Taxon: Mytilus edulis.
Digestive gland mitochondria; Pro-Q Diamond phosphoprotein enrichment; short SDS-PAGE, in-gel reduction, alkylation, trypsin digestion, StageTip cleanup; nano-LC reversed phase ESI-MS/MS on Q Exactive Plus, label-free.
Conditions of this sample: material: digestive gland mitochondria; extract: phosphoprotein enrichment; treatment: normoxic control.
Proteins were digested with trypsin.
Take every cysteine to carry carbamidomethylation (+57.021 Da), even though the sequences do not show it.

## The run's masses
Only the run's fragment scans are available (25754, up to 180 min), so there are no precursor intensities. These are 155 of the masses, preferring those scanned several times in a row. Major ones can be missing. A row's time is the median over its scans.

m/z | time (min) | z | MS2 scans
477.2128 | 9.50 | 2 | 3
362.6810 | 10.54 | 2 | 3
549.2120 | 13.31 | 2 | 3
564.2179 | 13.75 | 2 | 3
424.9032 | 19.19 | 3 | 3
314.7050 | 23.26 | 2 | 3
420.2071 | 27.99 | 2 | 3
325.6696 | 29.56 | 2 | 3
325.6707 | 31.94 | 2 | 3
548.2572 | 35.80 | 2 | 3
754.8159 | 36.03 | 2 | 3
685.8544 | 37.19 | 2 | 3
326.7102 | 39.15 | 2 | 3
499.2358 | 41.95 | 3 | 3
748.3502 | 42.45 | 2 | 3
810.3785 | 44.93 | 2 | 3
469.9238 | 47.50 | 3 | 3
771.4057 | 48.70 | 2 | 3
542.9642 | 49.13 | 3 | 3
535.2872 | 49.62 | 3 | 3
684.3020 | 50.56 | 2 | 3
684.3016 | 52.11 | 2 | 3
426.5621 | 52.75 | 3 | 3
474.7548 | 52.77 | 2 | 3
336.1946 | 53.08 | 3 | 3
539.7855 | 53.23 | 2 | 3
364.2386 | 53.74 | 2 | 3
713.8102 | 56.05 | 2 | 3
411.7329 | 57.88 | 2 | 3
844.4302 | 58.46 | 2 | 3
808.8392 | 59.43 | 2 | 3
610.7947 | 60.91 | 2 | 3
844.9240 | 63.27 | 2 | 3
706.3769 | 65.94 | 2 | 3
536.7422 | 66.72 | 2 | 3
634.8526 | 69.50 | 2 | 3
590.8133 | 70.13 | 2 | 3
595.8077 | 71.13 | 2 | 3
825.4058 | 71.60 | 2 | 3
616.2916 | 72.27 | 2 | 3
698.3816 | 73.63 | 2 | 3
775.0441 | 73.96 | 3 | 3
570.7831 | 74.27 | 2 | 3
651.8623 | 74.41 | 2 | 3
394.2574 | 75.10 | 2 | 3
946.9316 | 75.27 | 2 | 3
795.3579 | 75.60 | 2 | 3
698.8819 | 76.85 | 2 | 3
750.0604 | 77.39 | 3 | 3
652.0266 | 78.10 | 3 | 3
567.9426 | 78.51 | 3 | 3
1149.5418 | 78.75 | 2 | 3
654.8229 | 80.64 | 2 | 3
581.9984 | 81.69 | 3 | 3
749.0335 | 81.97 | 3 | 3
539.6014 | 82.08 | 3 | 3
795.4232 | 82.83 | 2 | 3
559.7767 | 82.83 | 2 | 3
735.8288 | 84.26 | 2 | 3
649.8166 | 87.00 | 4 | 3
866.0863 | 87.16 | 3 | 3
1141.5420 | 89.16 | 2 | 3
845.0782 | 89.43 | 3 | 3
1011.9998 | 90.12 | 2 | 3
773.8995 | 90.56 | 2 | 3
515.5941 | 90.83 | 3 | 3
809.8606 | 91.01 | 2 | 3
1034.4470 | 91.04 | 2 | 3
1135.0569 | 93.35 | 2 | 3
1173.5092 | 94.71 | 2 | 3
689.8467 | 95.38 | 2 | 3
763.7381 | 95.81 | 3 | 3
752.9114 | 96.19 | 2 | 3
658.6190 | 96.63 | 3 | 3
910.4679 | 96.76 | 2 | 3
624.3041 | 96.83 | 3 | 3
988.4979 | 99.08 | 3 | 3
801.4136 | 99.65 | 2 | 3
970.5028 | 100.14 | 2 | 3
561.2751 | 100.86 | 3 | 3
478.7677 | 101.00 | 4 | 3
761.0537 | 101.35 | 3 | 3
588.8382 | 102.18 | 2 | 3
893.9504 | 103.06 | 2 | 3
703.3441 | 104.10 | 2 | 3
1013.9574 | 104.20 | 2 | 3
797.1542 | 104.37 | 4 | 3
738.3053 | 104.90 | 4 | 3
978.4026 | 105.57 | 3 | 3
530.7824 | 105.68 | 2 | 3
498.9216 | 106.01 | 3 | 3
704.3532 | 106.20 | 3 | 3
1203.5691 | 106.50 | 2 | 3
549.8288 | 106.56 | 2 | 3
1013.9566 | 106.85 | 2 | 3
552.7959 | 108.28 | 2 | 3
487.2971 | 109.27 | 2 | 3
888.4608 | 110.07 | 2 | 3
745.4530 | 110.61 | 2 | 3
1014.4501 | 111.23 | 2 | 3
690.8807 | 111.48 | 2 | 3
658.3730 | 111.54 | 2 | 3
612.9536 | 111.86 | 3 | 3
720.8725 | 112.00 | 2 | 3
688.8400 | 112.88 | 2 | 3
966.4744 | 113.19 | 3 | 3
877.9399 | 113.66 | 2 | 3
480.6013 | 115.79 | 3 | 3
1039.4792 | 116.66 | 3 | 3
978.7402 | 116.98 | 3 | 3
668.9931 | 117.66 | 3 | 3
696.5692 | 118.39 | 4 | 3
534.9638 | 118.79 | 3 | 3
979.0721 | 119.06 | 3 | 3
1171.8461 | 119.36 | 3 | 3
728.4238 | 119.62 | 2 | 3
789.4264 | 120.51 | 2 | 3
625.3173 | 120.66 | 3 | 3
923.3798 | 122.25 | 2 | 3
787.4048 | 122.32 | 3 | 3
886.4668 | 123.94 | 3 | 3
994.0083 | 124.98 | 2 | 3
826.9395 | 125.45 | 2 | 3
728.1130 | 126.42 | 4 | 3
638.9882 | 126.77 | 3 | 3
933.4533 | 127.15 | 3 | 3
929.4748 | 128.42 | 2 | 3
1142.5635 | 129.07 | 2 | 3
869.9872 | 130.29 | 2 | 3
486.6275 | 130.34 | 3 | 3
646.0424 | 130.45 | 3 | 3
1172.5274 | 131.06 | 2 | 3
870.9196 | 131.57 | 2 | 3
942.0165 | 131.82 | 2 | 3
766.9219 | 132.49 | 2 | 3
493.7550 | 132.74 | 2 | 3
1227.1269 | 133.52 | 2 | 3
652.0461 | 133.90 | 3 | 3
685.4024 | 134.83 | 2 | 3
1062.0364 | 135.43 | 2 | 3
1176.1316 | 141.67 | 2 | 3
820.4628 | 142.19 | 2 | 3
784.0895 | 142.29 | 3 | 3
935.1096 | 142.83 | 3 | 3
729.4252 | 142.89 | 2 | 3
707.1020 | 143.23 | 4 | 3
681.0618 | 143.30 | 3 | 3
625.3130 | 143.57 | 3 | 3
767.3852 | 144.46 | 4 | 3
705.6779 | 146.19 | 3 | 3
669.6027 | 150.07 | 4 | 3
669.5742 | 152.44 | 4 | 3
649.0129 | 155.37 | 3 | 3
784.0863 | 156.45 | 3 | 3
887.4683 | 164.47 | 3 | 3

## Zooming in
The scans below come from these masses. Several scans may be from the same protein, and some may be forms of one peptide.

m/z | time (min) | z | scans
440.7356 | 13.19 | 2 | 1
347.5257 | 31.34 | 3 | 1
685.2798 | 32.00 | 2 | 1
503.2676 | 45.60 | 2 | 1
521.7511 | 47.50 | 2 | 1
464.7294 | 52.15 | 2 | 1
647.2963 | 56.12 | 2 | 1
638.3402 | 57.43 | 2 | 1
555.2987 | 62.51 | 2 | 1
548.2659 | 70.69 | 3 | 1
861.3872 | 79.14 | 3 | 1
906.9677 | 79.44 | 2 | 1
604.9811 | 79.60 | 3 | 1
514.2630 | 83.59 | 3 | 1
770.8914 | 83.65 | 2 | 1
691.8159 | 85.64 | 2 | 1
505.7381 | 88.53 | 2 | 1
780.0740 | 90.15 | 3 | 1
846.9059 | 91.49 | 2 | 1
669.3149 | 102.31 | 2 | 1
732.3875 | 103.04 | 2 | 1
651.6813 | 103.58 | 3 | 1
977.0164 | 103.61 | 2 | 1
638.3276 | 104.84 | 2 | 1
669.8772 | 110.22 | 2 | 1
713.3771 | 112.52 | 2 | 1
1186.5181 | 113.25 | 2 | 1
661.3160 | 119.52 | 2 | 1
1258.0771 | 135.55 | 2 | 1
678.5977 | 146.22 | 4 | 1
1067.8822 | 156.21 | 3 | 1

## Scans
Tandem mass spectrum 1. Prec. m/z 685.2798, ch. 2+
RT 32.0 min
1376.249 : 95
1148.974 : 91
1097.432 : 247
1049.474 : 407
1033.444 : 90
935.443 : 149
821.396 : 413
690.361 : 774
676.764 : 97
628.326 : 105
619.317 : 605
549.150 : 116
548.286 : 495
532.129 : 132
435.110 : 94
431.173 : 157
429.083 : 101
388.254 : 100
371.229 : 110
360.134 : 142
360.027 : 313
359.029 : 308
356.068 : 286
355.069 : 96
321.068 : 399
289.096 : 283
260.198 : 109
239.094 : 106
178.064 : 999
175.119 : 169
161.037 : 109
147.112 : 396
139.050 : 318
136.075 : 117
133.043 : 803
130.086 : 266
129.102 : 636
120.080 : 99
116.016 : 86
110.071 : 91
Matched peaks:
y1 +K	147.11
y2 +L	260.20
y3 +Q	388.25
y4 +C	548.29
y5 +A	619.32
y6 +A	690.36
y7 +M	821.40
y8 +N	935.44
y9 +N	1049.47
b2 +CC	321.07
b3 +N	435.11
b4 +N	549.15
y1-H2O	129.10
y1-NH3	130.09
y3-NH3	371.23
b4-NH3	532.13
a1	133.04
precursor-NH3(2+)	676.76
int. CQ	289.10
int. NNM	360.13
int. NNMA	431.17
Putative peptide: CCNNMAACQLK
Reliability: 0.99
Source protein: peptidylprolyl isomerase (MEDL_14787, A0A8S3QSY8)

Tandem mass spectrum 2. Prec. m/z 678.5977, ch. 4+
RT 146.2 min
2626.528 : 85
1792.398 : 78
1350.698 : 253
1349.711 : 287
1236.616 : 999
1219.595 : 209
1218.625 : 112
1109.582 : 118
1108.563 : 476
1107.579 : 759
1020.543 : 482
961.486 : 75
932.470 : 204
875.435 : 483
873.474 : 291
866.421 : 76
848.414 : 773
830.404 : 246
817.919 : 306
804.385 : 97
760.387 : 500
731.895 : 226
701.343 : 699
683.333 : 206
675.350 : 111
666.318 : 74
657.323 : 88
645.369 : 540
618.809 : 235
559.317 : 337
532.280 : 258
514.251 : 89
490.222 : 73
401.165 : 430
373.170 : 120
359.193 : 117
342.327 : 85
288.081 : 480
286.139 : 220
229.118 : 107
Matched peaks:
y4	532.28
y5 +L	645.37
y6 +D	760.39
y7 +L	873.47
y8 +F	1020.54
y9 +S	1107.58
y10 +E	1236.62
y10(2+)	618.81
y11 +I	1349.71
y11(2+)	675.35
y12(2+) +L	731.90
y14(2+) +GD	817.92
y15(2+) +D	875.44
b3 +KTE	359.19
b7	701.34
b8 +F	848.41
b9 +I	961.49
y10-H2O	1218.63
y10-NH3	1219.60
y15-H2O(2+)	866.42
b7-H2O	683.33
b8-H2O	830.40
int. ID	229.12
int. PST	286.14
int. DGD	288.08
int. IDGD	401.17
Putative peptide: KTEPSTGFIDGDLIESFLDLNRDK picked at isotope +1
Reliability: 0.99
Source protein: DDB1 (MEDL_36948, A0A8S3SVY9)

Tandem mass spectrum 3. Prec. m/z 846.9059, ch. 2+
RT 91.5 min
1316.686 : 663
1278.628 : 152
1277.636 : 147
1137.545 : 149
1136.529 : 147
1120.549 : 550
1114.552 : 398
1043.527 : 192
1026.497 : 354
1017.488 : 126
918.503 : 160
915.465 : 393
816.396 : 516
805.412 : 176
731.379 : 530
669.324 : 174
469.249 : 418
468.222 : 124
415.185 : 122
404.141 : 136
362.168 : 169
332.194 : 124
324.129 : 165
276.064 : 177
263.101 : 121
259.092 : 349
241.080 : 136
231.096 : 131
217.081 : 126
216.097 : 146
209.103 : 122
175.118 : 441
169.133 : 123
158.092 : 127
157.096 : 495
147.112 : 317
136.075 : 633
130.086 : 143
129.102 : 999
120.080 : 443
Matched peaks:
y1 +K	147.11
y3 +AN	332.19
y4 +H	469.25
y6 +AE	669.32
y7 +F	816.40
y8 +V	915.47
y9 +Q	1043.53
y10 +A	1114.55
y11 +Y	1277.64
b2 +GV	157.10
b4 +EE	415.19
y1-NH3	130.09
y9-NH3	1026.50
a2	129.10
int. HA	209.10
int. EE-CO	231.10
int. EE-H2O	241.08
int. EE	259.09
immonium F	120.08
immonium Y	136.08
Putative peptide: GVEEYAQVFAEHANK picked at isotope +1
Reliability: 0.99
Source protein: CTNNA (MEDL_25726, A0A8S3RZT4)

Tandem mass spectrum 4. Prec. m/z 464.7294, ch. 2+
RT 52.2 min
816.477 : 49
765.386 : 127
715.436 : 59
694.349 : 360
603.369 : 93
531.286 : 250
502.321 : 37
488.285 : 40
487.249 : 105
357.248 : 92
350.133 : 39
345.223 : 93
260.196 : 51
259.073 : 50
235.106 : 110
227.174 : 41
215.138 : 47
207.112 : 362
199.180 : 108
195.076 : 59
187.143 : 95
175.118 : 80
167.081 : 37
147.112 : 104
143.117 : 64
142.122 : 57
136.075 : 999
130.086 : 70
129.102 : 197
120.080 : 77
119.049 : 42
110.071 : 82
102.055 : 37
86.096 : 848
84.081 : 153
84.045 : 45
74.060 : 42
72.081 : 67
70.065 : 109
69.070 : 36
Matched peaks:
y1 +R	175.12
y3 +LG	345.22
y5 +GE	531.29
y6 +Y	694.35
y7 +A	765.39
b2 +YA	235.11
a2	207.11
int. YGE	350.13
immonium E-H2O	84.05
immonium L/I	86.10
immonium E	102.06
immonium Y	136.08
Putative peptide: YAYGELGR
Reliability: 0.99
Source protein: peptidylprolyl isomerase (MEDL_14787, A0A8S3QSY8)

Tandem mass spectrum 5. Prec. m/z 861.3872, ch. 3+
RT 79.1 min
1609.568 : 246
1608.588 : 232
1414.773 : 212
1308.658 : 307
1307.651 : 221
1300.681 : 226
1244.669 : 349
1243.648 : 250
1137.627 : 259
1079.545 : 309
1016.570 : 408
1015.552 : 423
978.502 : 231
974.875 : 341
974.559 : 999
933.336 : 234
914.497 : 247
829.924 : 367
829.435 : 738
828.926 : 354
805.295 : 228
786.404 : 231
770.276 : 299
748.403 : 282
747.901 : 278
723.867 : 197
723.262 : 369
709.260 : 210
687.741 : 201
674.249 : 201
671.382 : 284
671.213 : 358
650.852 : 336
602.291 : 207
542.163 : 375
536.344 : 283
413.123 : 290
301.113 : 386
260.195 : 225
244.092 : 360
Matched peaks:
y2 +LK	260.20
y4 +YL	536.34
y9	974.56
y10 +Y	1137.63
b3 +DCH	413.12
b4 +E	542.16
b5 +E	671.21
b6 +V	770.28
b7 +Y	933.34
b11(2+)	687.74
b12(2+) +A	723.26
b13 +Y	1608.59
int. PGQGVY	602.29
Putative peptide: DCHEEVYCGSHAYPGQGVYLLK
Reliability: 0.90
Source protein: Golgi resident protein GCP60 (MEDL_14066, A0A8S3QX20)
Probably mixed in: DQGIDITKDTM(+15.99)ALQR (2+), giving b2 244.09, b3 301.11, y8 978.50, y9 1079.55, y11 1307.65

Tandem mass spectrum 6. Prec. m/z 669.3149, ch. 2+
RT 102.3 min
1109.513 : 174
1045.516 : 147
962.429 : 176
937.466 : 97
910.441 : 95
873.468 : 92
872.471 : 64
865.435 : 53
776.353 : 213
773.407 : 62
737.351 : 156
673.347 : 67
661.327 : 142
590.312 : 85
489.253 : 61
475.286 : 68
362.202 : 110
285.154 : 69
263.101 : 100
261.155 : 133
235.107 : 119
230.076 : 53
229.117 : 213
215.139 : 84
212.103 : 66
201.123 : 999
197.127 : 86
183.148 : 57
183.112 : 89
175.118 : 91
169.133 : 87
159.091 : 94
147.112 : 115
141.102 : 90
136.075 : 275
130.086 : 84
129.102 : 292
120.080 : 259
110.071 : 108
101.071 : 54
Matched peaks:
y1 +K	147.11
y2 +N	261.16
y3 +T	362.20
y4 +L	475.29
y5 +D	590.31
y6 +M(+15.99)	737.35
y8 +SI	937.47
y10 +GD	1109.51
b2 +DL	229.12
y1-H2O	129.10
y1-NH3	130.09
y6-CH4SO	673.35
y8-CH4SO	873.47
y10-CH4SO	1045.52
a2	201.12
int. LT-H2O	197.13
int. LT	215.14
Putative peptide: DLGDSIM(+15.99)DLTNK
Reliability: 0.99
Source protein: CTNNA (MEDL_25726, A0A8S3RZT4)

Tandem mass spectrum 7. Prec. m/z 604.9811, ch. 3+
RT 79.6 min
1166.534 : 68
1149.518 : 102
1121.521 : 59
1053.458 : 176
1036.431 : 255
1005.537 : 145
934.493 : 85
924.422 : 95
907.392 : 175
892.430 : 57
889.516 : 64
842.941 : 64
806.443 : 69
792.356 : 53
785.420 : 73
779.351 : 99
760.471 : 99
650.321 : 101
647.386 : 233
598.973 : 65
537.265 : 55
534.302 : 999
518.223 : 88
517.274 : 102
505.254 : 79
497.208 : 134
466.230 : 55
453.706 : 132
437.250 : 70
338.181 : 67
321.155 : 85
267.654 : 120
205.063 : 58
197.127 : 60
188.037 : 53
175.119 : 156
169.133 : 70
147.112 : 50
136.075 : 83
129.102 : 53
Matched peaks:
y1 +R	175.12
y2 +Y	338.18
y3 +V	437.25
y4 +P	534.30
y4(2+)	267.65
y5 +I	647.39
y6 +I	760.47
y7 +E	889.52
y13(2+)	785.42
y14(2+) +D	842.94
b8	924.42
b9 +E	1053.46
b10 +I	1166.53
y2-NH3	321.16
y4-NH3	517.27
b4-NH3	497.21
b7-NH3	792.36
b8-NH3	907.39
b8-H2O(2+)	453.71
b9-NH3	1036.43
b9-H2O(2+)	518.22
b10-NH3	1149.52
precursor-H2O(3+)	598.97
int. PV-CO	169.13
int. PV	197.13
immonium Y	136.08
Putative peptide: QDNRPPTDEIIPVYR
Reliability: 0.99
Source protein: Golgi resident protein GCP60 (MEDL_14066, A0A8S3QX20)

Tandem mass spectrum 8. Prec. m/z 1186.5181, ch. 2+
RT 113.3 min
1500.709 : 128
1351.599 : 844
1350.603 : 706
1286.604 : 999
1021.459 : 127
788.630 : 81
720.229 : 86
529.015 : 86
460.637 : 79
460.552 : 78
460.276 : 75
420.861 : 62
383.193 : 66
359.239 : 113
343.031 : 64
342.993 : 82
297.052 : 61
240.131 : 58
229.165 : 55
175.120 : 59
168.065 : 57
Matched peaks:
y1 +R	175.12
y3 +LA	359.24
y11	1350.60
b9	1021.46
y11-CH4SO	1286.60
b4-H2O	383.19
y11+i	1351.60
Putative peptide: EGITEDYNVPM(+15.99)TSWEEDLAR picked at isotope +1
Reliability: 0.30
Alternative assignments: EGITEDYNVPMTSW(+15.99)EEDLAR picked at isotope +1 [0.25]
Too few site-determining ions to place the modification firmly.
Source protein: Uncharacterized protein (MEDL_4383, A0A8S3PY65), if the peptide is right

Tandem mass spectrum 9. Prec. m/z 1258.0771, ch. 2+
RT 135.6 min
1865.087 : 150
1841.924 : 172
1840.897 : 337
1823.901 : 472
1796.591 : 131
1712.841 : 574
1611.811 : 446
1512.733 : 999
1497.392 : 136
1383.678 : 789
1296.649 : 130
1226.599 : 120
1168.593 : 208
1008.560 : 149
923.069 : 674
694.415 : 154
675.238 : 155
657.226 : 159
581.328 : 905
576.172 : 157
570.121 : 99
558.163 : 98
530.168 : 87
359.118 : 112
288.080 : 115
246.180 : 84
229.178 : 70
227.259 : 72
Matched peaks:
y2 +VK	246.18
y5 +STF	581.33
y6 +I	694.42
y9 +SNL	1008.56
y10 +C	1168.59
y11 +Q	1296.65
y12 +S	1383.68
y13 +E	1512.73
y14 +V	1611.81
y15 +T	1712.84
y16 +Q	1840.90
b3 +DDG	288.08
b4 +A	359.12
b6 +GC	576.17
b7 +V	675.24
y16-NH3	1823.90
b6-H2O	558.16
b7-H2O	657.23
Putative peptide: DDGAGCVQTVESQCSNLISTFVK
Reliability: 0.99
Source protein: Inactive rhomboid protein 2 (MEDL_40396, A0A8S3T0R8)

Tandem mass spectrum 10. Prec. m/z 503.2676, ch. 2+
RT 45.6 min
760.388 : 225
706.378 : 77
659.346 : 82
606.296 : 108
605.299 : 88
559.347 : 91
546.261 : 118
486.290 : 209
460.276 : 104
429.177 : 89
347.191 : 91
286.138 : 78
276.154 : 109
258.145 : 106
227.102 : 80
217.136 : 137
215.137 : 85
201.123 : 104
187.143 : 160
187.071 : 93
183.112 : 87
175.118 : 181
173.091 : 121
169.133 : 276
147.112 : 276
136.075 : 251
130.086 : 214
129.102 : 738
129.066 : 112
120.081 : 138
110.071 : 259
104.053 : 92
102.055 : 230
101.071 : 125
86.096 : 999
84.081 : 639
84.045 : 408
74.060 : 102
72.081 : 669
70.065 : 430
Matched peaks:
y1 +K	147.11
y2 +E	276.15
y3 +A	347.19
y4 +L	460.28
y5 +V	559.35
y6 +M(+15.99)	706.38
b5	546.26
b6 +L	659.35
y1-H2O	129.10
y1-NH3	130.09
y2-H2O	258.15
b4-H2O	429.18
a1	102.06
a2	173.09
immonium V	72.08
immonium E-H2O	84.05
immonium K-NH3	84.08
immonium L/I	86.10
immonium M	104.05
Putative peptide: EAVM(+15.99)VLAEK
Reliability: 0.99
Source protein: SLC35C1 (MEDL_7325, A0A8S3Q6Q8)

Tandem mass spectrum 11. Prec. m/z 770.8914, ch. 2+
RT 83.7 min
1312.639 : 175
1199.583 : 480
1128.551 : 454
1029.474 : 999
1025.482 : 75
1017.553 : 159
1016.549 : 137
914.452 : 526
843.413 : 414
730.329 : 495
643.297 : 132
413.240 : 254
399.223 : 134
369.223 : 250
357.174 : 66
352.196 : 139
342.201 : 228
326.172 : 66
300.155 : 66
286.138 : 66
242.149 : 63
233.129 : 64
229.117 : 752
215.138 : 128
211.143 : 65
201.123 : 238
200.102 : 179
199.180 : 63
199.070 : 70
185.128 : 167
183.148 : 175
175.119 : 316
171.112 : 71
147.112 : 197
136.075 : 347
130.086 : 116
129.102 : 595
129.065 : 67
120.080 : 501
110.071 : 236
Matched peaks:
y1 +R	175.12
y3 +PP	369.22
y5 +CN	643.30
y6 +S	730.33
y7 +L	843.41
y8 +A	914.45
y9 +D	1029.47
y10 +V	1128.55
y11 +A	1199.58
b2 +VE	229.12
b3 +I	342.20
b4 +A	413.24
y3-NH3	352.20
a2	201.12
int. AV	171.11
int. IA	185.13
int. AVD	286.14
int. DAL	300.16
int. AVDA	357.17
int. IAVD	399.22
Putative peptide: VEIAVDALSCNPPR
Reliability: 0.99
Source protein: CTNNA (MEDL_25726, A0A8S3RZT4)

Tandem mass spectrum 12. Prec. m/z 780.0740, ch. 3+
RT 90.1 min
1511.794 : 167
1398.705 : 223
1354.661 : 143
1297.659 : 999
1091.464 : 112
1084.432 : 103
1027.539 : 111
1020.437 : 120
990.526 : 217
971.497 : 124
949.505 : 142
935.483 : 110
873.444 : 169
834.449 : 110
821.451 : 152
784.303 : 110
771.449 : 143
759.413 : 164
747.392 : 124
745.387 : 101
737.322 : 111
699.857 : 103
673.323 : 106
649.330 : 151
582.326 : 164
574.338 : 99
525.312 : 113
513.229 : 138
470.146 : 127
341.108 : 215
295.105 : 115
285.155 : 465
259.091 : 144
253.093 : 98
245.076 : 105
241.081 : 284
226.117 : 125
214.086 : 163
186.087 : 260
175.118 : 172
Matched peaks: none made
Putative peptide: unassigned

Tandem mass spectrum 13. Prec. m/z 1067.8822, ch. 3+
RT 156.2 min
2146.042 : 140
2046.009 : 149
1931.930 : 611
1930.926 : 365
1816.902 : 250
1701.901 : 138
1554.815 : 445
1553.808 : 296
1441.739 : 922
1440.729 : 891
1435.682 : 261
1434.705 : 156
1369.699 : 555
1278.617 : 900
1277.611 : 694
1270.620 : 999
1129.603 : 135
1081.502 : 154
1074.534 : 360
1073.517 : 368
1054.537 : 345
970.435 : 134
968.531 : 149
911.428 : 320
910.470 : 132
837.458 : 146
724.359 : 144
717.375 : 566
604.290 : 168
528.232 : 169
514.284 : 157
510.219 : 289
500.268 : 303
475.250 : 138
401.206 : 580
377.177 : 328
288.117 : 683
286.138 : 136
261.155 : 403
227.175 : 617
Matched peaks:
y2 +NK	261.16
y4 +DV	475.25
y5 +E	604.29
y6 +L	717.38
y9 +SHI	1054.54
y11 +SE	1270.62
y12 +V	1369.70
y13 +A	1440.73
y14 +L	1553.81
y17 +DDF	1930.93
b2 +LL	227.18
b5 +TDA	514.28
int. DAV	286.14
int. TDA	288.12
y13+i	1441.74
y14+i	1554.82
y17+i	1931.93
Putative peptide: LLTDAVDDITTIDDFLAVSESHILEDVNK
Reliability: 0.90
Source protein: CTNNA (MEDL_25726, A0A8S3RZT4)

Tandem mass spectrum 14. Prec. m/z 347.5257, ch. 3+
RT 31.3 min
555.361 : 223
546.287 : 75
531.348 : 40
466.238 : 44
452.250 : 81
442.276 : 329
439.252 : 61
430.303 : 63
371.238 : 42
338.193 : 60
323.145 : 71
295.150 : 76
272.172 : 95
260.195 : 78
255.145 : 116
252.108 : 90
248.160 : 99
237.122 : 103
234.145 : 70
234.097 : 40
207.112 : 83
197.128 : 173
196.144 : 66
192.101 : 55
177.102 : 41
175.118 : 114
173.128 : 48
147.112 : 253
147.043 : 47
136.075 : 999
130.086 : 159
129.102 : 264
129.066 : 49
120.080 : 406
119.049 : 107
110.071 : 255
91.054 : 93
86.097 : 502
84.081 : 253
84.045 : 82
Matched peaks:
y1 +R	175.12
y2 +P	272.17
y3 +V	371.24
y4 +A	442.28
y5 +I	555.36
y9(2+)	439.25
y2-NH3	255.15
a2	207.11
int. AG	129.07
int. VP	197.13
int. GGH	252.11
int. AGGH	323.15
immonium L/I	86.10
immonium H	110.07
immonium Y	136.08
Putative peptide: YAGGHIAVPR
Reliability: 0.99
Source protein: ADAMTS13 (MEDL_63004, A0A8S3V114)

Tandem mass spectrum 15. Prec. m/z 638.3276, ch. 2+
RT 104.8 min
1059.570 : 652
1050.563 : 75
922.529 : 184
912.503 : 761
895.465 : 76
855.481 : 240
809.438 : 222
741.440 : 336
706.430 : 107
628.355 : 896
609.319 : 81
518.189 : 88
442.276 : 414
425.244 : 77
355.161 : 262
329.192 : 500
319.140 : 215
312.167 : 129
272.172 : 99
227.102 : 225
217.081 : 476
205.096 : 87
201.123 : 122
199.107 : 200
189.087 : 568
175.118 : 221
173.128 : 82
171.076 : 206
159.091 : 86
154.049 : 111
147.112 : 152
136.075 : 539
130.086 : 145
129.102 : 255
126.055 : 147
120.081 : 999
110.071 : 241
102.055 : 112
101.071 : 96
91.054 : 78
Matched peaks:
y1 +R	175.12
y2 +P	272.17
y3 +G	329.19
y4 +L	442.28
y5 +W	628.36
y6 +I	741.44
y7 +N	855.48
y8 +G	912.50
y9 +F	1059.57
b2 +SE	217.08
y3-NH3	312.17
b5-NH3	518.19
a2	189.09
int. FG	205.10
int. FGN	319.14
immonium E	102.06
immonium F	120.08
immonium W	159.09
Putative peptide: SEFGNIWLGPR
Reliability: 0.99
Source protein: Inactive rhomboid protein 2 (MEDL_40396, A0A8S3T0R8)

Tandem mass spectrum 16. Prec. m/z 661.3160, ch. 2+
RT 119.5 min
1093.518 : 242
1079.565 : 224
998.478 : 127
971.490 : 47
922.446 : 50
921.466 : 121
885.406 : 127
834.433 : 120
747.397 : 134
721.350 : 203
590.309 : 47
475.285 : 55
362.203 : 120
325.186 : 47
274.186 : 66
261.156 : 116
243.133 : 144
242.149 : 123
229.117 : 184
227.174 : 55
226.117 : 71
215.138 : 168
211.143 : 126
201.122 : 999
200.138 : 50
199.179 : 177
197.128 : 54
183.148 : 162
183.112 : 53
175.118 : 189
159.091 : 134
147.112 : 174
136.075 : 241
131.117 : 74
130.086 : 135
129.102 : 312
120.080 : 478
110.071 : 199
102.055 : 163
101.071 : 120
Compared with scan 6, this peptide measures about 16.00 Da lighter. The peaks in common include scan 6's b2, y1, y2, y3, y4 and y5. Moved by the same mass: scan 6's y6 to 721.35, y8 to 921.47, y10 to 1093.52.
Matched peaks:
y1 +K	147.11
y2 +N	261.16
y3 +T	362.20
y4 +L	475.29
y5 +D	590.31
y6 +M	721.35
y7 +I	834.43
y8 +S	921.47
y10 +GD	1093.52
b2 +DL	229.12
y1-H2O	129.10
y1-NH3	130.09
a2	201.12
Putative peptide: DLGDSIMDLTNK
Reliability: 0.99
Source protein: CTNNA (MEDL_25726, A0A8S3RZT4)

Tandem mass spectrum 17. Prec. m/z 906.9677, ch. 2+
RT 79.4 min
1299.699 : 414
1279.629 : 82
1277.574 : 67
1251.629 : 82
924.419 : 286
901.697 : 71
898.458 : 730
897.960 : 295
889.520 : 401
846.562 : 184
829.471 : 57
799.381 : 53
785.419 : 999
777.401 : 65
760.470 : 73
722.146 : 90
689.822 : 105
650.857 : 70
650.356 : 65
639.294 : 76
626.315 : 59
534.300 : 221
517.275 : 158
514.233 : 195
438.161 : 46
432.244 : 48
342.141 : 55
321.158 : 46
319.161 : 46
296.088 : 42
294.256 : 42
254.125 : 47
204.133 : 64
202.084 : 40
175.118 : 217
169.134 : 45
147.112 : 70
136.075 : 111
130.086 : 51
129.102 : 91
The same neutral mass as scan 7, at another charge and at about the same time. Shared peaks include scan 7's b8, y1, y4, y6, y7 and y13(2+).
Matched peaks:
y1 +R	175.12
y4 +PVY	534.30
y6 +II	760.47
y7 +E	889.52
y11	1299.70
y11(2+)	650.36
y13(2+) +NR	785.42
b4	514.23
b8	924.42
b11 +EII	1279.63
y2-NH3	321.16
y4-NH3	517.28
a11	1251.63
precursor-H2O(2+)	897.96
precursor-NH3(2+)	898.46
immonium Y	136.08
y11(2+)+i	650.86
Putative peptide: QDNRPPTDEIIPVYR
Reliability: 0.90
Source protein: Golgi resident protein GCP60 (MEDL_14066, A0A8S3QX20)

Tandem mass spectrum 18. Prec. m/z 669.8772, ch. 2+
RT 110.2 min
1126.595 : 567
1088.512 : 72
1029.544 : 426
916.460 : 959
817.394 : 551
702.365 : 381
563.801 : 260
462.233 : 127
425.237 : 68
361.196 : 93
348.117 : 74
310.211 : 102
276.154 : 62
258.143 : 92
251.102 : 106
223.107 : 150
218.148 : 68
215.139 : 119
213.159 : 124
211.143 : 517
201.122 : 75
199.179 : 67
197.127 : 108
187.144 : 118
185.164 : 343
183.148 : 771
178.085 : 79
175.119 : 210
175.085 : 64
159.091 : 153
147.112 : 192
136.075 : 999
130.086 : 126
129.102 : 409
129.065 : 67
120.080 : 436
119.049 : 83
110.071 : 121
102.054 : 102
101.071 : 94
Matched peaks:
y1 +R	175.12
y2 +W	361.20
y5 +NNI	702.37
y6 +D	817.39
y7 +V	916.46
y8 +L	1029.54
y9 +P	1126.60
y9(2+)	563.80
b2 +VL	213.16
b3 +P	310.21
a2	185.16
int. LP-CO	183.15
int. LP	211.14
int. PLVD	425.24
immonium W	159.09
Putative peptide: VLPLVDNNIWR
Reliability: 0.99
Source protein: SLC35C1 (MEDL_7325, A0A8S3Q6Q8)

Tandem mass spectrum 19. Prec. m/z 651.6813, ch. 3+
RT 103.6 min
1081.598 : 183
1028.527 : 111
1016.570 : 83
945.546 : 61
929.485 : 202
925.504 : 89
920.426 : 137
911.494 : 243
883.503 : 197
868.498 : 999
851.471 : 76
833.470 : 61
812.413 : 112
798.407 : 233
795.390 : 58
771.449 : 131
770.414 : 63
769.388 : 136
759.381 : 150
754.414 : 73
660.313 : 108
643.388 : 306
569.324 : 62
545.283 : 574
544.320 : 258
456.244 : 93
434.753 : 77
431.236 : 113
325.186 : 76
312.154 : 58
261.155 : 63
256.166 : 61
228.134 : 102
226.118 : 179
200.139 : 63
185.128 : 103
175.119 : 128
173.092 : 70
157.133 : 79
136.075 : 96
Matched peaks:
y1 +R	175.12
y4 +NAA	431.24
y5 +I	544.32
y6 +V	643.39
y7 +Q	771.45
y8 +P	868.50
y8(2+)	434.75
y9 +C	1028.53
b2 +LA	185.13
b3 +A	256.17
b5 +AE	456.24
b6 +L	569.32
b8 +EN	812.41
b9 +L	925.50
y7-NH3	754.41
y8-NH3	851.47
b8-NH3	795.39
a2	157.13
int. NL-CO	200.14
int. PQ	226.12
int. NL	228.13
int. PQV	325.19
Putative peptide: LAAAELENLCPQVINAAR
Reliability: 0.99
Source protein: CTNNA (MEDL_25726, A0A8S3RZT4)

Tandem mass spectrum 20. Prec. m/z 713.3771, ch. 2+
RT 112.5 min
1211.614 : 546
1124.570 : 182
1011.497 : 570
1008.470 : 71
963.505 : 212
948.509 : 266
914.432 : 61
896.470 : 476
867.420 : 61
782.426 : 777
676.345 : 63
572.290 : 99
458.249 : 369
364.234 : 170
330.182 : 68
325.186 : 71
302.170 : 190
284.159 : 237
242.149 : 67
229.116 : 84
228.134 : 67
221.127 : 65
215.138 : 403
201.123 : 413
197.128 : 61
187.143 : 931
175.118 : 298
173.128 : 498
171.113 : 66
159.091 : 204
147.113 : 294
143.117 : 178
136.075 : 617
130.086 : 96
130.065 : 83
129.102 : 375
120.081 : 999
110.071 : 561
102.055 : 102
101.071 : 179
Matched peaks:
y1 +R	175.12
y3 +PW	458.25
y4 +N	572.29
y6 +PL	782.43
y7 +N	896.47
y8 +D	1011.50
y9 +I	1124.57
y10 +S	1211.61
b2 +TL	215.14
b3 +S	302.17
b2-H2O	197.13
b3-H2O	284.16
a2	187.14
int. LS-CO	173.13
int. LS	201.12
int. LN	228.13
int. ID	229.12
int. NPL	325.19
immonium W	159.09
Putative peptide: TLSIDNPLNPWR
Reliability: 0.99
Source protein: DUR3 (MEDL_65247, A0A8S3V6L5)

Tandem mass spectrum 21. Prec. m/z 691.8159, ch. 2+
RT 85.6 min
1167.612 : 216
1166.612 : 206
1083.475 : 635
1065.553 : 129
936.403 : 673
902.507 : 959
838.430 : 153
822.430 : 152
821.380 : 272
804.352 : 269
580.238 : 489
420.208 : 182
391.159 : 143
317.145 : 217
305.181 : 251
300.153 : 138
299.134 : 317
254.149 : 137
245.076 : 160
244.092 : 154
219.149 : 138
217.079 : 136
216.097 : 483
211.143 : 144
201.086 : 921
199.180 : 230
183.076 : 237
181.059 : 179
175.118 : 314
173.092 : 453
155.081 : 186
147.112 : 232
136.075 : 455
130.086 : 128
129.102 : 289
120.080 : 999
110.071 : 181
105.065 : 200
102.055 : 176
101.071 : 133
Matched peaks:
y1 +K	147.11
y3 +SA	305.18
y4 +D	420.21
y5 +C	580.24
y7 +QL	821.38
y8 +D	936.40
y9 +F	1083.48
b2 +EA	201.09
b3 +V	300.15
y1-H2O	129.10
y1-NH3	130.09
y7-NH3	804.35
b2-H2O	183.08
a1	102.06
a2	173.09
int. DQ-CO	216.10
int. DQ	244.09
int. FDQ	391.16
immonium Q	101.07
immonium F	120.08
Putative peptide: EAVFDQLCDSAK
Reliability: 0.99
Source protein: Inactive rhomboid protein 2 (MEDL_40396, A0A8S3T0R8)

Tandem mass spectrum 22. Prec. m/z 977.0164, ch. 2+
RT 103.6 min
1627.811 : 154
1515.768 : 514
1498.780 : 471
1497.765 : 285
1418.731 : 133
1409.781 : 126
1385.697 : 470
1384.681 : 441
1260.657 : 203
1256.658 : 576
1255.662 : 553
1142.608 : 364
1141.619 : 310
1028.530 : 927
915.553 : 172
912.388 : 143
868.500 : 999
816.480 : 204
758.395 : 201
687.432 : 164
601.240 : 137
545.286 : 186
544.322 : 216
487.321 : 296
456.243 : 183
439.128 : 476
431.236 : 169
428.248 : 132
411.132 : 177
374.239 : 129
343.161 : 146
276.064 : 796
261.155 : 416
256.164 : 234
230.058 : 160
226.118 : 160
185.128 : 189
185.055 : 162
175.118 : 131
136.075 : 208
The same neutral mass as scan 19, in a different charge state and at about the same time. The peaks in common include scan 19's b2, b3, b5, y1, y4, y5, y8 and y9.
Matched peaks:
y1 +R	175.12
y4 +NAA	431.24
y5 +I	544.32
y8 +PQV	868.50
y9 +C	1028.53
y10 +L	1141.62
y11 +N	1255.66
y12 +E	1384.68
y13 +L	1497.77
b2 +LA	185.13
b3 +A	256.16
b5 +AE	456.24
a5	428.25
int. AAAE	343.16
y11+i	1256.66
y13+i	1498.78
Putative peptide: LAAAELENLCPQVINAAR
Reliability: 0.99
Source protein: CTNNA (MEDL_25726, A0A8S3RZT4)

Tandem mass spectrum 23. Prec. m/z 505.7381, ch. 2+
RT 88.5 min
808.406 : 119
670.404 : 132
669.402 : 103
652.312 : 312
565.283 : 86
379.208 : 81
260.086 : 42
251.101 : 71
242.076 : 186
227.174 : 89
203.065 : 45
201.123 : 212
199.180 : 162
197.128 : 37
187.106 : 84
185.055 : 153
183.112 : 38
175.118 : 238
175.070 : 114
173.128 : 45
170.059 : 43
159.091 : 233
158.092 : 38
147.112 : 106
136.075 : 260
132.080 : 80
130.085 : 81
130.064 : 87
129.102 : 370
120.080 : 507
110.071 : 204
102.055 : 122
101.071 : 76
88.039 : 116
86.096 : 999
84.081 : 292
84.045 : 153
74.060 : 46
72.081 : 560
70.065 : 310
Matched peaks:
y1 +R	175.12
y3 +GF	379.21
y4 +W	565.28
y5 +S	652.31
y7 +GV	808.41
b2 +DS	203.07
b3 +G	260.09
y1-NH3	158.09
b2-H2O	185.06
b3-H2O	242.08
a1	88.04
a2	175.07
int. VS	187.11
immonium V	72.08
immonium F	120.08
immonium W	159.09
Putative peptide: DSGVSWGFR
Reliability: 0.99
Source protein: PDZ and LIM domain protein Zasp (MEDL_19166, A0A8S3RDE2)

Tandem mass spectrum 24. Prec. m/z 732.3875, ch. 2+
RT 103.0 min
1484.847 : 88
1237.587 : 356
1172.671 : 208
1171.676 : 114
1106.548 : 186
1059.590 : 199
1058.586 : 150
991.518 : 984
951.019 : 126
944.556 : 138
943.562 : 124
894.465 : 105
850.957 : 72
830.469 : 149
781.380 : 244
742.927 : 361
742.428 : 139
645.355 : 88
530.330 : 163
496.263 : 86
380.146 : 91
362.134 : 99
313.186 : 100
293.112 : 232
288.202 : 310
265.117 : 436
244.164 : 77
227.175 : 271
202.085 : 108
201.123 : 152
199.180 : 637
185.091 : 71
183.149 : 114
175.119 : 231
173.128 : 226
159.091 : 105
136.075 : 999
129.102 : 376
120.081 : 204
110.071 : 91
Matched peaks:
y1 +R	175.12
y2 +I	288.20
y6	781.38
y7 +L	894.47
y8 +P	991.52
y8(2+)	496.26
y9 +D	1106.55
y10 +M	1237.59
b2 +II	227.18
a2	199.18
int. LS-CO	173.13
int. LS	201.12
immonium Y	136.08
Putative peptide: IIMDPLSYNEIR
Reliability: 0.90
Source protein: CTNNA (MEDL_25726, A0A8S3RZT4)

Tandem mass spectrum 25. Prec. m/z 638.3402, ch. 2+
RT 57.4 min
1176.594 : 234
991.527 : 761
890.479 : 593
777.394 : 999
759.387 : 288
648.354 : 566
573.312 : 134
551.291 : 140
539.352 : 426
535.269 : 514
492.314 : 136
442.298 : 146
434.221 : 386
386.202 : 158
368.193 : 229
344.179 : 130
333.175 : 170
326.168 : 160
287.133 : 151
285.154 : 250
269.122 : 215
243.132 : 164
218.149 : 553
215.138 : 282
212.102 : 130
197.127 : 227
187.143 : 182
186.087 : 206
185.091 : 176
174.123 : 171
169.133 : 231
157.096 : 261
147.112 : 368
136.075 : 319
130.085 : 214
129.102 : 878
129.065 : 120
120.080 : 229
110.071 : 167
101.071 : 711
Matched peaks:
y1 +K	147.11
y2 +A	218.15
y3 +D	333.18
y4 +T	434.22
y5 +T	535.27
y6 +L	648.35
y7 +E	777.39
y8 +I	890.48
y9 +T	991.53
y11 +GQ	1176.59
b2 +VG	157.10
b3 +Q	285.15
b4 +T	386.20
y1-NH3	130.09
y7-H2O	759.39
y10-H2O(2+)	551.29
b4-H2O	368.19
a2	129.10
int. GQ	186.09
int. TI-CO	187.14
int. TI-H2O	197.13
int. TI	215.14
int. IE	243.13
int. GQT-H2O	269.12
int. GQT	287.13
int. TIE-H2O	326.17
int. TIE	344.18
immonium Q	101.07
Putative peptide: VGQTIELTTDAK
Reliability: 0.99
Source protein: peptidylprolyl isomerase (MEDL_14787, A0A8S3QSY8)

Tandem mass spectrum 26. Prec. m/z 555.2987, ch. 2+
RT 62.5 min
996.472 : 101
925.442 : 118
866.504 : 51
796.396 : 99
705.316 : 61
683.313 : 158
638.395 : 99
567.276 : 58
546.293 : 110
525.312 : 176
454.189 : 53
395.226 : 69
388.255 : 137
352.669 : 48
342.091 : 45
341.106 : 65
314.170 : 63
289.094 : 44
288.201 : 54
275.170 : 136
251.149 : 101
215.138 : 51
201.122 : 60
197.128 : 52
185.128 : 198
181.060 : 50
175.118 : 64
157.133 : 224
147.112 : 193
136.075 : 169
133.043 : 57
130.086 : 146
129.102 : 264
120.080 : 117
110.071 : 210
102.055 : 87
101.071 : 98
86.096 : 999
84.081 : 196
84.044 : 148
Matched peaks:
y1 +K	147.11
y3 +GA	275.17
y4 +L	388.26
y5 +H	525.31
y6 +I	638.40
y8 +DL	866.50
y1-H2O	129.10
y1-NH3	130.09
y2-NH3	201.12
b3-H2O	341.11
b3-NH3	342.09
b4-H2O	454.19
b5-H2O	567.28
b6-NH3	705.32
b6-H2O(2+)	352.67
a1	101.07
precursor-H2O(2+)	546.29
int. IH	251.15
immonium Q-NH3	84.04
immonium K-NH3	84.08
immonium L/I	86.10
immonium H	110.07
Putative peptide: QDDLIHLGAK
Reliability: 0.99
Source protein: Inactive rhomboid protein 2 (MEDL_40396, A0A8S3T0R8)
Probably mixed in: LAEICQTFK (2+), giving b2 185.13, b3 314.17, y3 395.23, y5 683.31, y6 796.40, y7 925.44, y8 996.47

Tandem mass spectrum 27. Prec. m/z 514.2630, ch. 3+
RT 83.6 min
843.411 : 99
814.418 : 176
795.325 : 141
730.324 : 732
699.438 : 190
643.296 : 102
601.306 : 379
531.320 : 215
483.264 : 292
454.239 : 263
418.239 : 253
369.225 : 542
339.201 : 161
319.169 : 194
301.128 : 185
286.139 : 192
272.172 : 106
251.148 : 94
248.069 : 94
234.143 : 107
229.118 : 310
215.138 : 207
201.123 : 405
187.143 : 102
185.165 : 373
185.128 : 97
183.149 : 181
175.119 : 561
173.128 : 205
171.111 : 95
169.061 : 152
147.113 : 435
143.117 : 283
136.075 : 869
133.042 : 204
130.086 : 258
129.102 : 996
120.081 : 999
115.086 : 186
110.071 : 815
Same neutral mass as scan 11, at another charge and at about the same time. Recurring here: scan 11's b2, y1, y3, y5, y6 and y7.
Matched peaks:
y1 +R	175.12
y2 +P	272.17
y3 +P	369.23
y4 +N	483.26
y5 +C	643.30
y6 +S	730.32
y7 +L	843.41
b2 +VE	229.12
a2	201.12
int. AVD	286.14
immonium C(cam)	133.04
Putative peptide: VEIAVDALSCNPPR
Reliability: 0.99
Source protein: CTNNA (MEDL_25726, A0A8S3RZT4)
Probably mixed in: AAEEAHADLVIVGSR (3+), giving y3 319.17, y4 418.24, y5 531.32, b8 795.33

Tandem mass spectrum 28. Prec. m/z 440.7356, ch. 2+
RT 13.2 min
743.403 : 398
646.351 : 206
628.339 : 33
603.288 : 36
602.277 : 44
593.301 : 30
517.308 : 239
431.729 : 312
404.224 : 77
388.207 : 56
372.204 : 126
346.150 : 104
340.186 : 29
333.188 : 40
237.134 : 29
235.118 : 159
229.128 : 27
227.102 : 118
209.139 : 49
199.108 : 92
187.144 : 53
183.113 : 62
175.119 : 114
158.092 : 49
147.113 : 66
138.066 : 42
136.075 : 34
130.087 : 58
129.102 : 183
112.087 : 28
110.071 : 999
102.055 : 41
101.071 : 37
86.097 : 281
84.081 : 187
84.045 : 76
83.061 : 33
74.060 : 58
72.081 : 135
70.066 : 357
Matched peaks:
y1 +R	175.12
y3 +SA	333.19
y4 +A	404.22
y5 +L	517.31
y6 +E	646.35
y7 +P	743.40
y7(2+)	372.20
b2 +HP	235.12
y1-NH3	158.09
y2-NH3	229.13
y6-H2O	628.34
b3-H2O	346.15
precursor-H2O(2+)	431.73
int. PE-CO	199.11
int. PE	227.10
int. PEL	340.19
immonium P	70.07
immonium E-H2O	84.05
immonium L/I	86.10
immonium E	102.06
immonium H	110.07
immonium R-NH3	112.09
Putative peptide: HPELASAR
Reliability: 0.99
Source protein: CTNNA (MEDL_25726, A0A8S3RZT4)

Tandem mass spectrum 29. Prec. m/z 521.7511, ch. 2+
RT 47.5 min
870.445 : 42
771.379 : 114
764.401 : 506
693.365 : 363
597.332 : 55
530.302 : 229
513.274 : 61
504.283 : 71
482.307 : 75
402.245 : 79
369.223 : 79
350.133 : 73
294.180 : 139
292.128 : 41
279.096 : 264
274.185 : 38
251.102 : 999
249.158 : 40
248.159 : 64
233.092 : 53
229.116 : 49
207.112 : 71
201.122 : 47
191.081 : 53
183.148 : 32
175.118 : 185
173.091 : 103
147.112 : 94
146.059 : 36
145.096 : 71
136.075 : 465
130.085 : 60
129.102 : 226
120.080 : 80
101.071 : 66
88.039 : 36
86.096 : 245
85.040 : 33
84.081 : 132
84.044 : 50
Matched peaks:
y1 +R	175.12
y2 +V	274.19
y3 +Q	402.25
y4 +Q	530.30
y5 +Y	693.37
y6 +A	764.40
b2 +DY	279.10
b3 +A	350.13
y4-NH3	513.27
a1	88.04
a2	251.10
int. YQ	292.13
immonium Q-NH3	84.04
immonium Q	101.07
immonium Y	136.08
Putative peptide: DYAYQQVR
Reliability: 0.99
Source protein: CTNNA (MEDL_25726, A0A8S3RZT4)

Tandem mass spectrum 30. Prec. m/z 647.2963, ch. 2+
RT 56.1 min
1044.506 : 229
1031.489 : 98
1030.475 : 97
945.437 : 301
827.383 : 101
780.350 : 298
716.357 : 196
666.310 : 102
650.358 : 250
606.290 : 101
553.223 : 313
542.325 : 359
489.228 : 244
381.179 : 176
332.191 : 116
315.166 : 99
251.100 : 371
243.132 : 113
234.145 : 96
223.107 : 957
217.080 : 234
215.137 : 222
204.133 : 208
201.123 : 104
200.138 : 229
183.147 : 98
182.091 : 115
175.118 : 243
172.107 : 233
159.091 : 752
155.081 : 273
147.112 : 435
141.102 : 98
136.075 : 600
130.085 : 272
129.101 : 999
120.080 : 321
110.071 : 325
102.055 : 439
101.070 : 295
Matched peaks:
y1 +K	147.11
y2 +S	234.15
y3 +M(+15.99)	381.18
y5 +GD	553.22
y6 +L	666.31
y7 +N	780.35
y1-H2O	129.10
y1-NH3	130.09
y5-CH4SO	489.23
y7-CH4SO	716.36
b2-H2O	182.09
a1	101.07
a2	172.11
immonium W	159.09
Putative peptide: QAWQNLGDM(+15.99)SK
Reliability: 0.90
Source protein: Golgi resident protein GCP60 (MEDL_14066, A0A8S3QX20)

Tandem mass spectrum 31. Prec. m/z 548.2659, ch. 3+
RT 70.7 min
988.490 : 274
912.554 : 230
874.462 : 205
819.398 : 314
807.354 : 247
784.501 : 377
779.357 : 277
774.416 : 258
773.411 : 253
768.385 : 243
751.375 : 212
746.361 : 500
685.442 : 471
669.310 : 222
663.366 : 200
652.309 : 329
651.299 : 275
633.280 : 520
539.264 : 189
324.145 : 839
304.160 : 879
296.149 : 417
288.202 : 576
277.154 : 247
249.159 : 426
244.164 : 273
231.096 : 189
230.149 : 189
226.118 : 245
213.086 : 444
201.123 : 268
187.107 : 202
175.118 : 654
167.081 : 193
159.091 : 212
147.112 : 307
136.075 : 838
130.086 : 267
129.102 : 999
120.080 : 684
Matched peaks:
y1 +R	175.12
y2 +E	304.16
y5 +DVD	633.28
y6 +L	746.36
y7 +K	874.46
y8 +N	988.49
a2	231.10
Putative peptide: EEAPDINKLDVDER
Reliability: 0.90
Source protein: peptidylprolyl isomerase (MEDL_14787, A0A8S3QSY8)

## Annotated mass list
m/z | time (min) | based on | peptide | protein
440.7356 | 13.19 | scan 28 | HPELASAR | CTNNA (A0A8S3RZT4)
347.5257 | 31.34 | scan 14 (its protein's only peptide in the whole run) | YAGGHIAVPR | ADAMTS13 (A0A8S3V114) (rests on one peptide)
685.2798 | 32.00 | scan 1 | CCNNMAACQLK | peptidylprolyl isomerase (A0A8S3QSY8)
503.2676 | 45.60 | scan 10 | EAVM(+15.99)VLAEK | SLC35C1 (A0A8S3Q6Q8)
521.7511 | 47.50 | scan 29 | DYAYQQVR | CTNNA (A0A8S3RZT4)
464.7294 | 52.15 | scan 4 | YAYGELGR | peptidylprolyl isomerase (A0A8S3QSY8)
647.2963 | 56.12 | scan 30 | QAWQNLGDM(+15.99)SK | Golgi resident protein GCP60 (A0A8S3QX20)
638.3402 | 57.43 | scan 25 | VGQTIELTTDAK | peptidylprolyl isomerase (A0A8S3QSY8)
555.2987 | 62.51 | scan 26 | QDDLIHLGAK | Inactive rhomboid protein 2 (A0A8S3T0R8)
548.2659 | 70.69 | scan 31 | EEAPDINKLDVDER | peptidylprolyl isomerase (A0A8S3QSY8)
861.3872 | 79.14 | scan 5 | DCHEEVYCGSHAYPGQGVYLLK | Golgi resident protein GCP60 (A0A8S3QX20)
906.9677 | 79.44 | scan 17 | QDNRPPTDEIIPVYR | Golgi resident protein GCP60 (A0A8S3QX20)
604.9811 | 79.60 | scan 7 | QDNRPPTDEIIPVYR | Golgi resident protein GCP60 (A0A8S3QX20)
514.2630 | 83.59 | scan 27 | VEIAVDALSCNPPR | CTNNA (A0A8S3RZT4)
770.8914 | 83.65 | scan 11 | VEIAVDALSCNPPR | CTNNA (A0A8S3RZT4)
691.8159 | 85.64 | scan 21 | EAVFDQLCDSAK | Inactive rhomboid protein 2 (A0A8S3T0R8)
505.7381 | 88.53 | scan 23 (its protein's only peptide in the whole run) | DSGVSWGFR | PDZ and LIM domain protein Zasp (A0A8S3RDE2) (rests on one peptide)
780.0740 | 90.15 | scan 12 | unknown | -
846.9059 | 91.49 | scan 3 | GVEEYAQVFAEHANK picked at isotope +1 | CTNNA (A0A8S3RZT4)
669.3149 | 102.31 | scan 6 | DLGDSIM(+15.99)DLTNK | CTNNA (A0A8S3RZT4)
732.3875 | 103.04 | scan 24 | IIMDPLSYNEIR | CTNNA (A0A8S3RZT4)
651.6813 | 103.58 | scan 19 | LAAAELENLCPQVINAAR | CTNNA (A0A8S3RZT4)
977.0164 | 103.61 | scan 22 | LAAAELENLCPQVINAAR | CTNNA (A0A8S3RZT4)
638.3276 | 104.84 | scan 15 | SEFGNIWLGPR | Inactive rhomboid protein 2 (A0A8S3T0R8)
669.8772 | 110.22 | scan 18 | VLPLVDNNIWR | SLC35C1 (A0A8S3Q6Q8)
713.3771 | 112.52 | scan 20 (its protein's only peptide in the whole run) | TLSIDNPLNPWR | DUR3 (A0A8S3V6L5) (rests on one peptide)
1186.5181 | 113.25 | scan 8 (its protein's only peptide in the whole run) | EGITEDYNVPM(+15.99)TSWEEDLAR picked at isotope +1 (only a guess) | Uncharacterized protein (A0A8S3PY65), if the peptide is right (rests on one peptide)
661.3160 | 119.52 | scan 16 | DLGDSIMDLTNK | CTNNA (A0A8S3RZT4)
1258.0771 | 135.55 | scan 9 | DDGAGCVQTVESQCSNLISTFVK | Inactive rhomboid protein 2 (A0A8S3T0R8)
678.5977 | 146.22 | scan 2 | KTEPSTGFIDGDLIESFLDLNRDK picked at isotope +1 | DDB1 (A0A8S3SVY9)
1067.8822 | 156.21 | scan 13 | LLTDAVDDITTIDDFLAVSESHILEDVNK | CTNNA (A0A8S3RZT4)

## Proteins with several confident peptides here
- Scans 1, 4, 25 and 31: 4 peptides of peptidylprolyl isomerase (MEDL_14787, A0A8S3QSY8). These scans cover residues 311-330, 350-363 and 419-429 of its 559 residues.
- Scans 3, 6, 11, 13, 16, 19, 22, 24, 27, 28 and 29: 8 peptides of CTNNA (MEDL_25726, A0A8S3RZT4). These scans cover residues 90-101, 144-151, 155-162, 200-211, 326-340, 363-380, 408-436 and 502-515 of its 817 residues.
- Scans 5, 7, 17 and 30: 3 peptides of Golgi resident protein GCP60 (MEDL_14066, A0A8S3QX20). These scans cover residues 106-116, 404-418 and 420-441 of its 462 residues.
- Scans 9, 15, 21 and 26: 4 peptides of Inactive rhomboid protein 2 (MEDL_40396, A0A8S3T0R8). These scans cover residues 225-236, 307-327 and 358-380 of its 728 residues.
- Scans 10 and 18: 2 peptides of SLC35C1 (MEDL_7325, A0A8S3Q6Q8). These scans cover residues 189-199 and 321-329 of its 337 residues.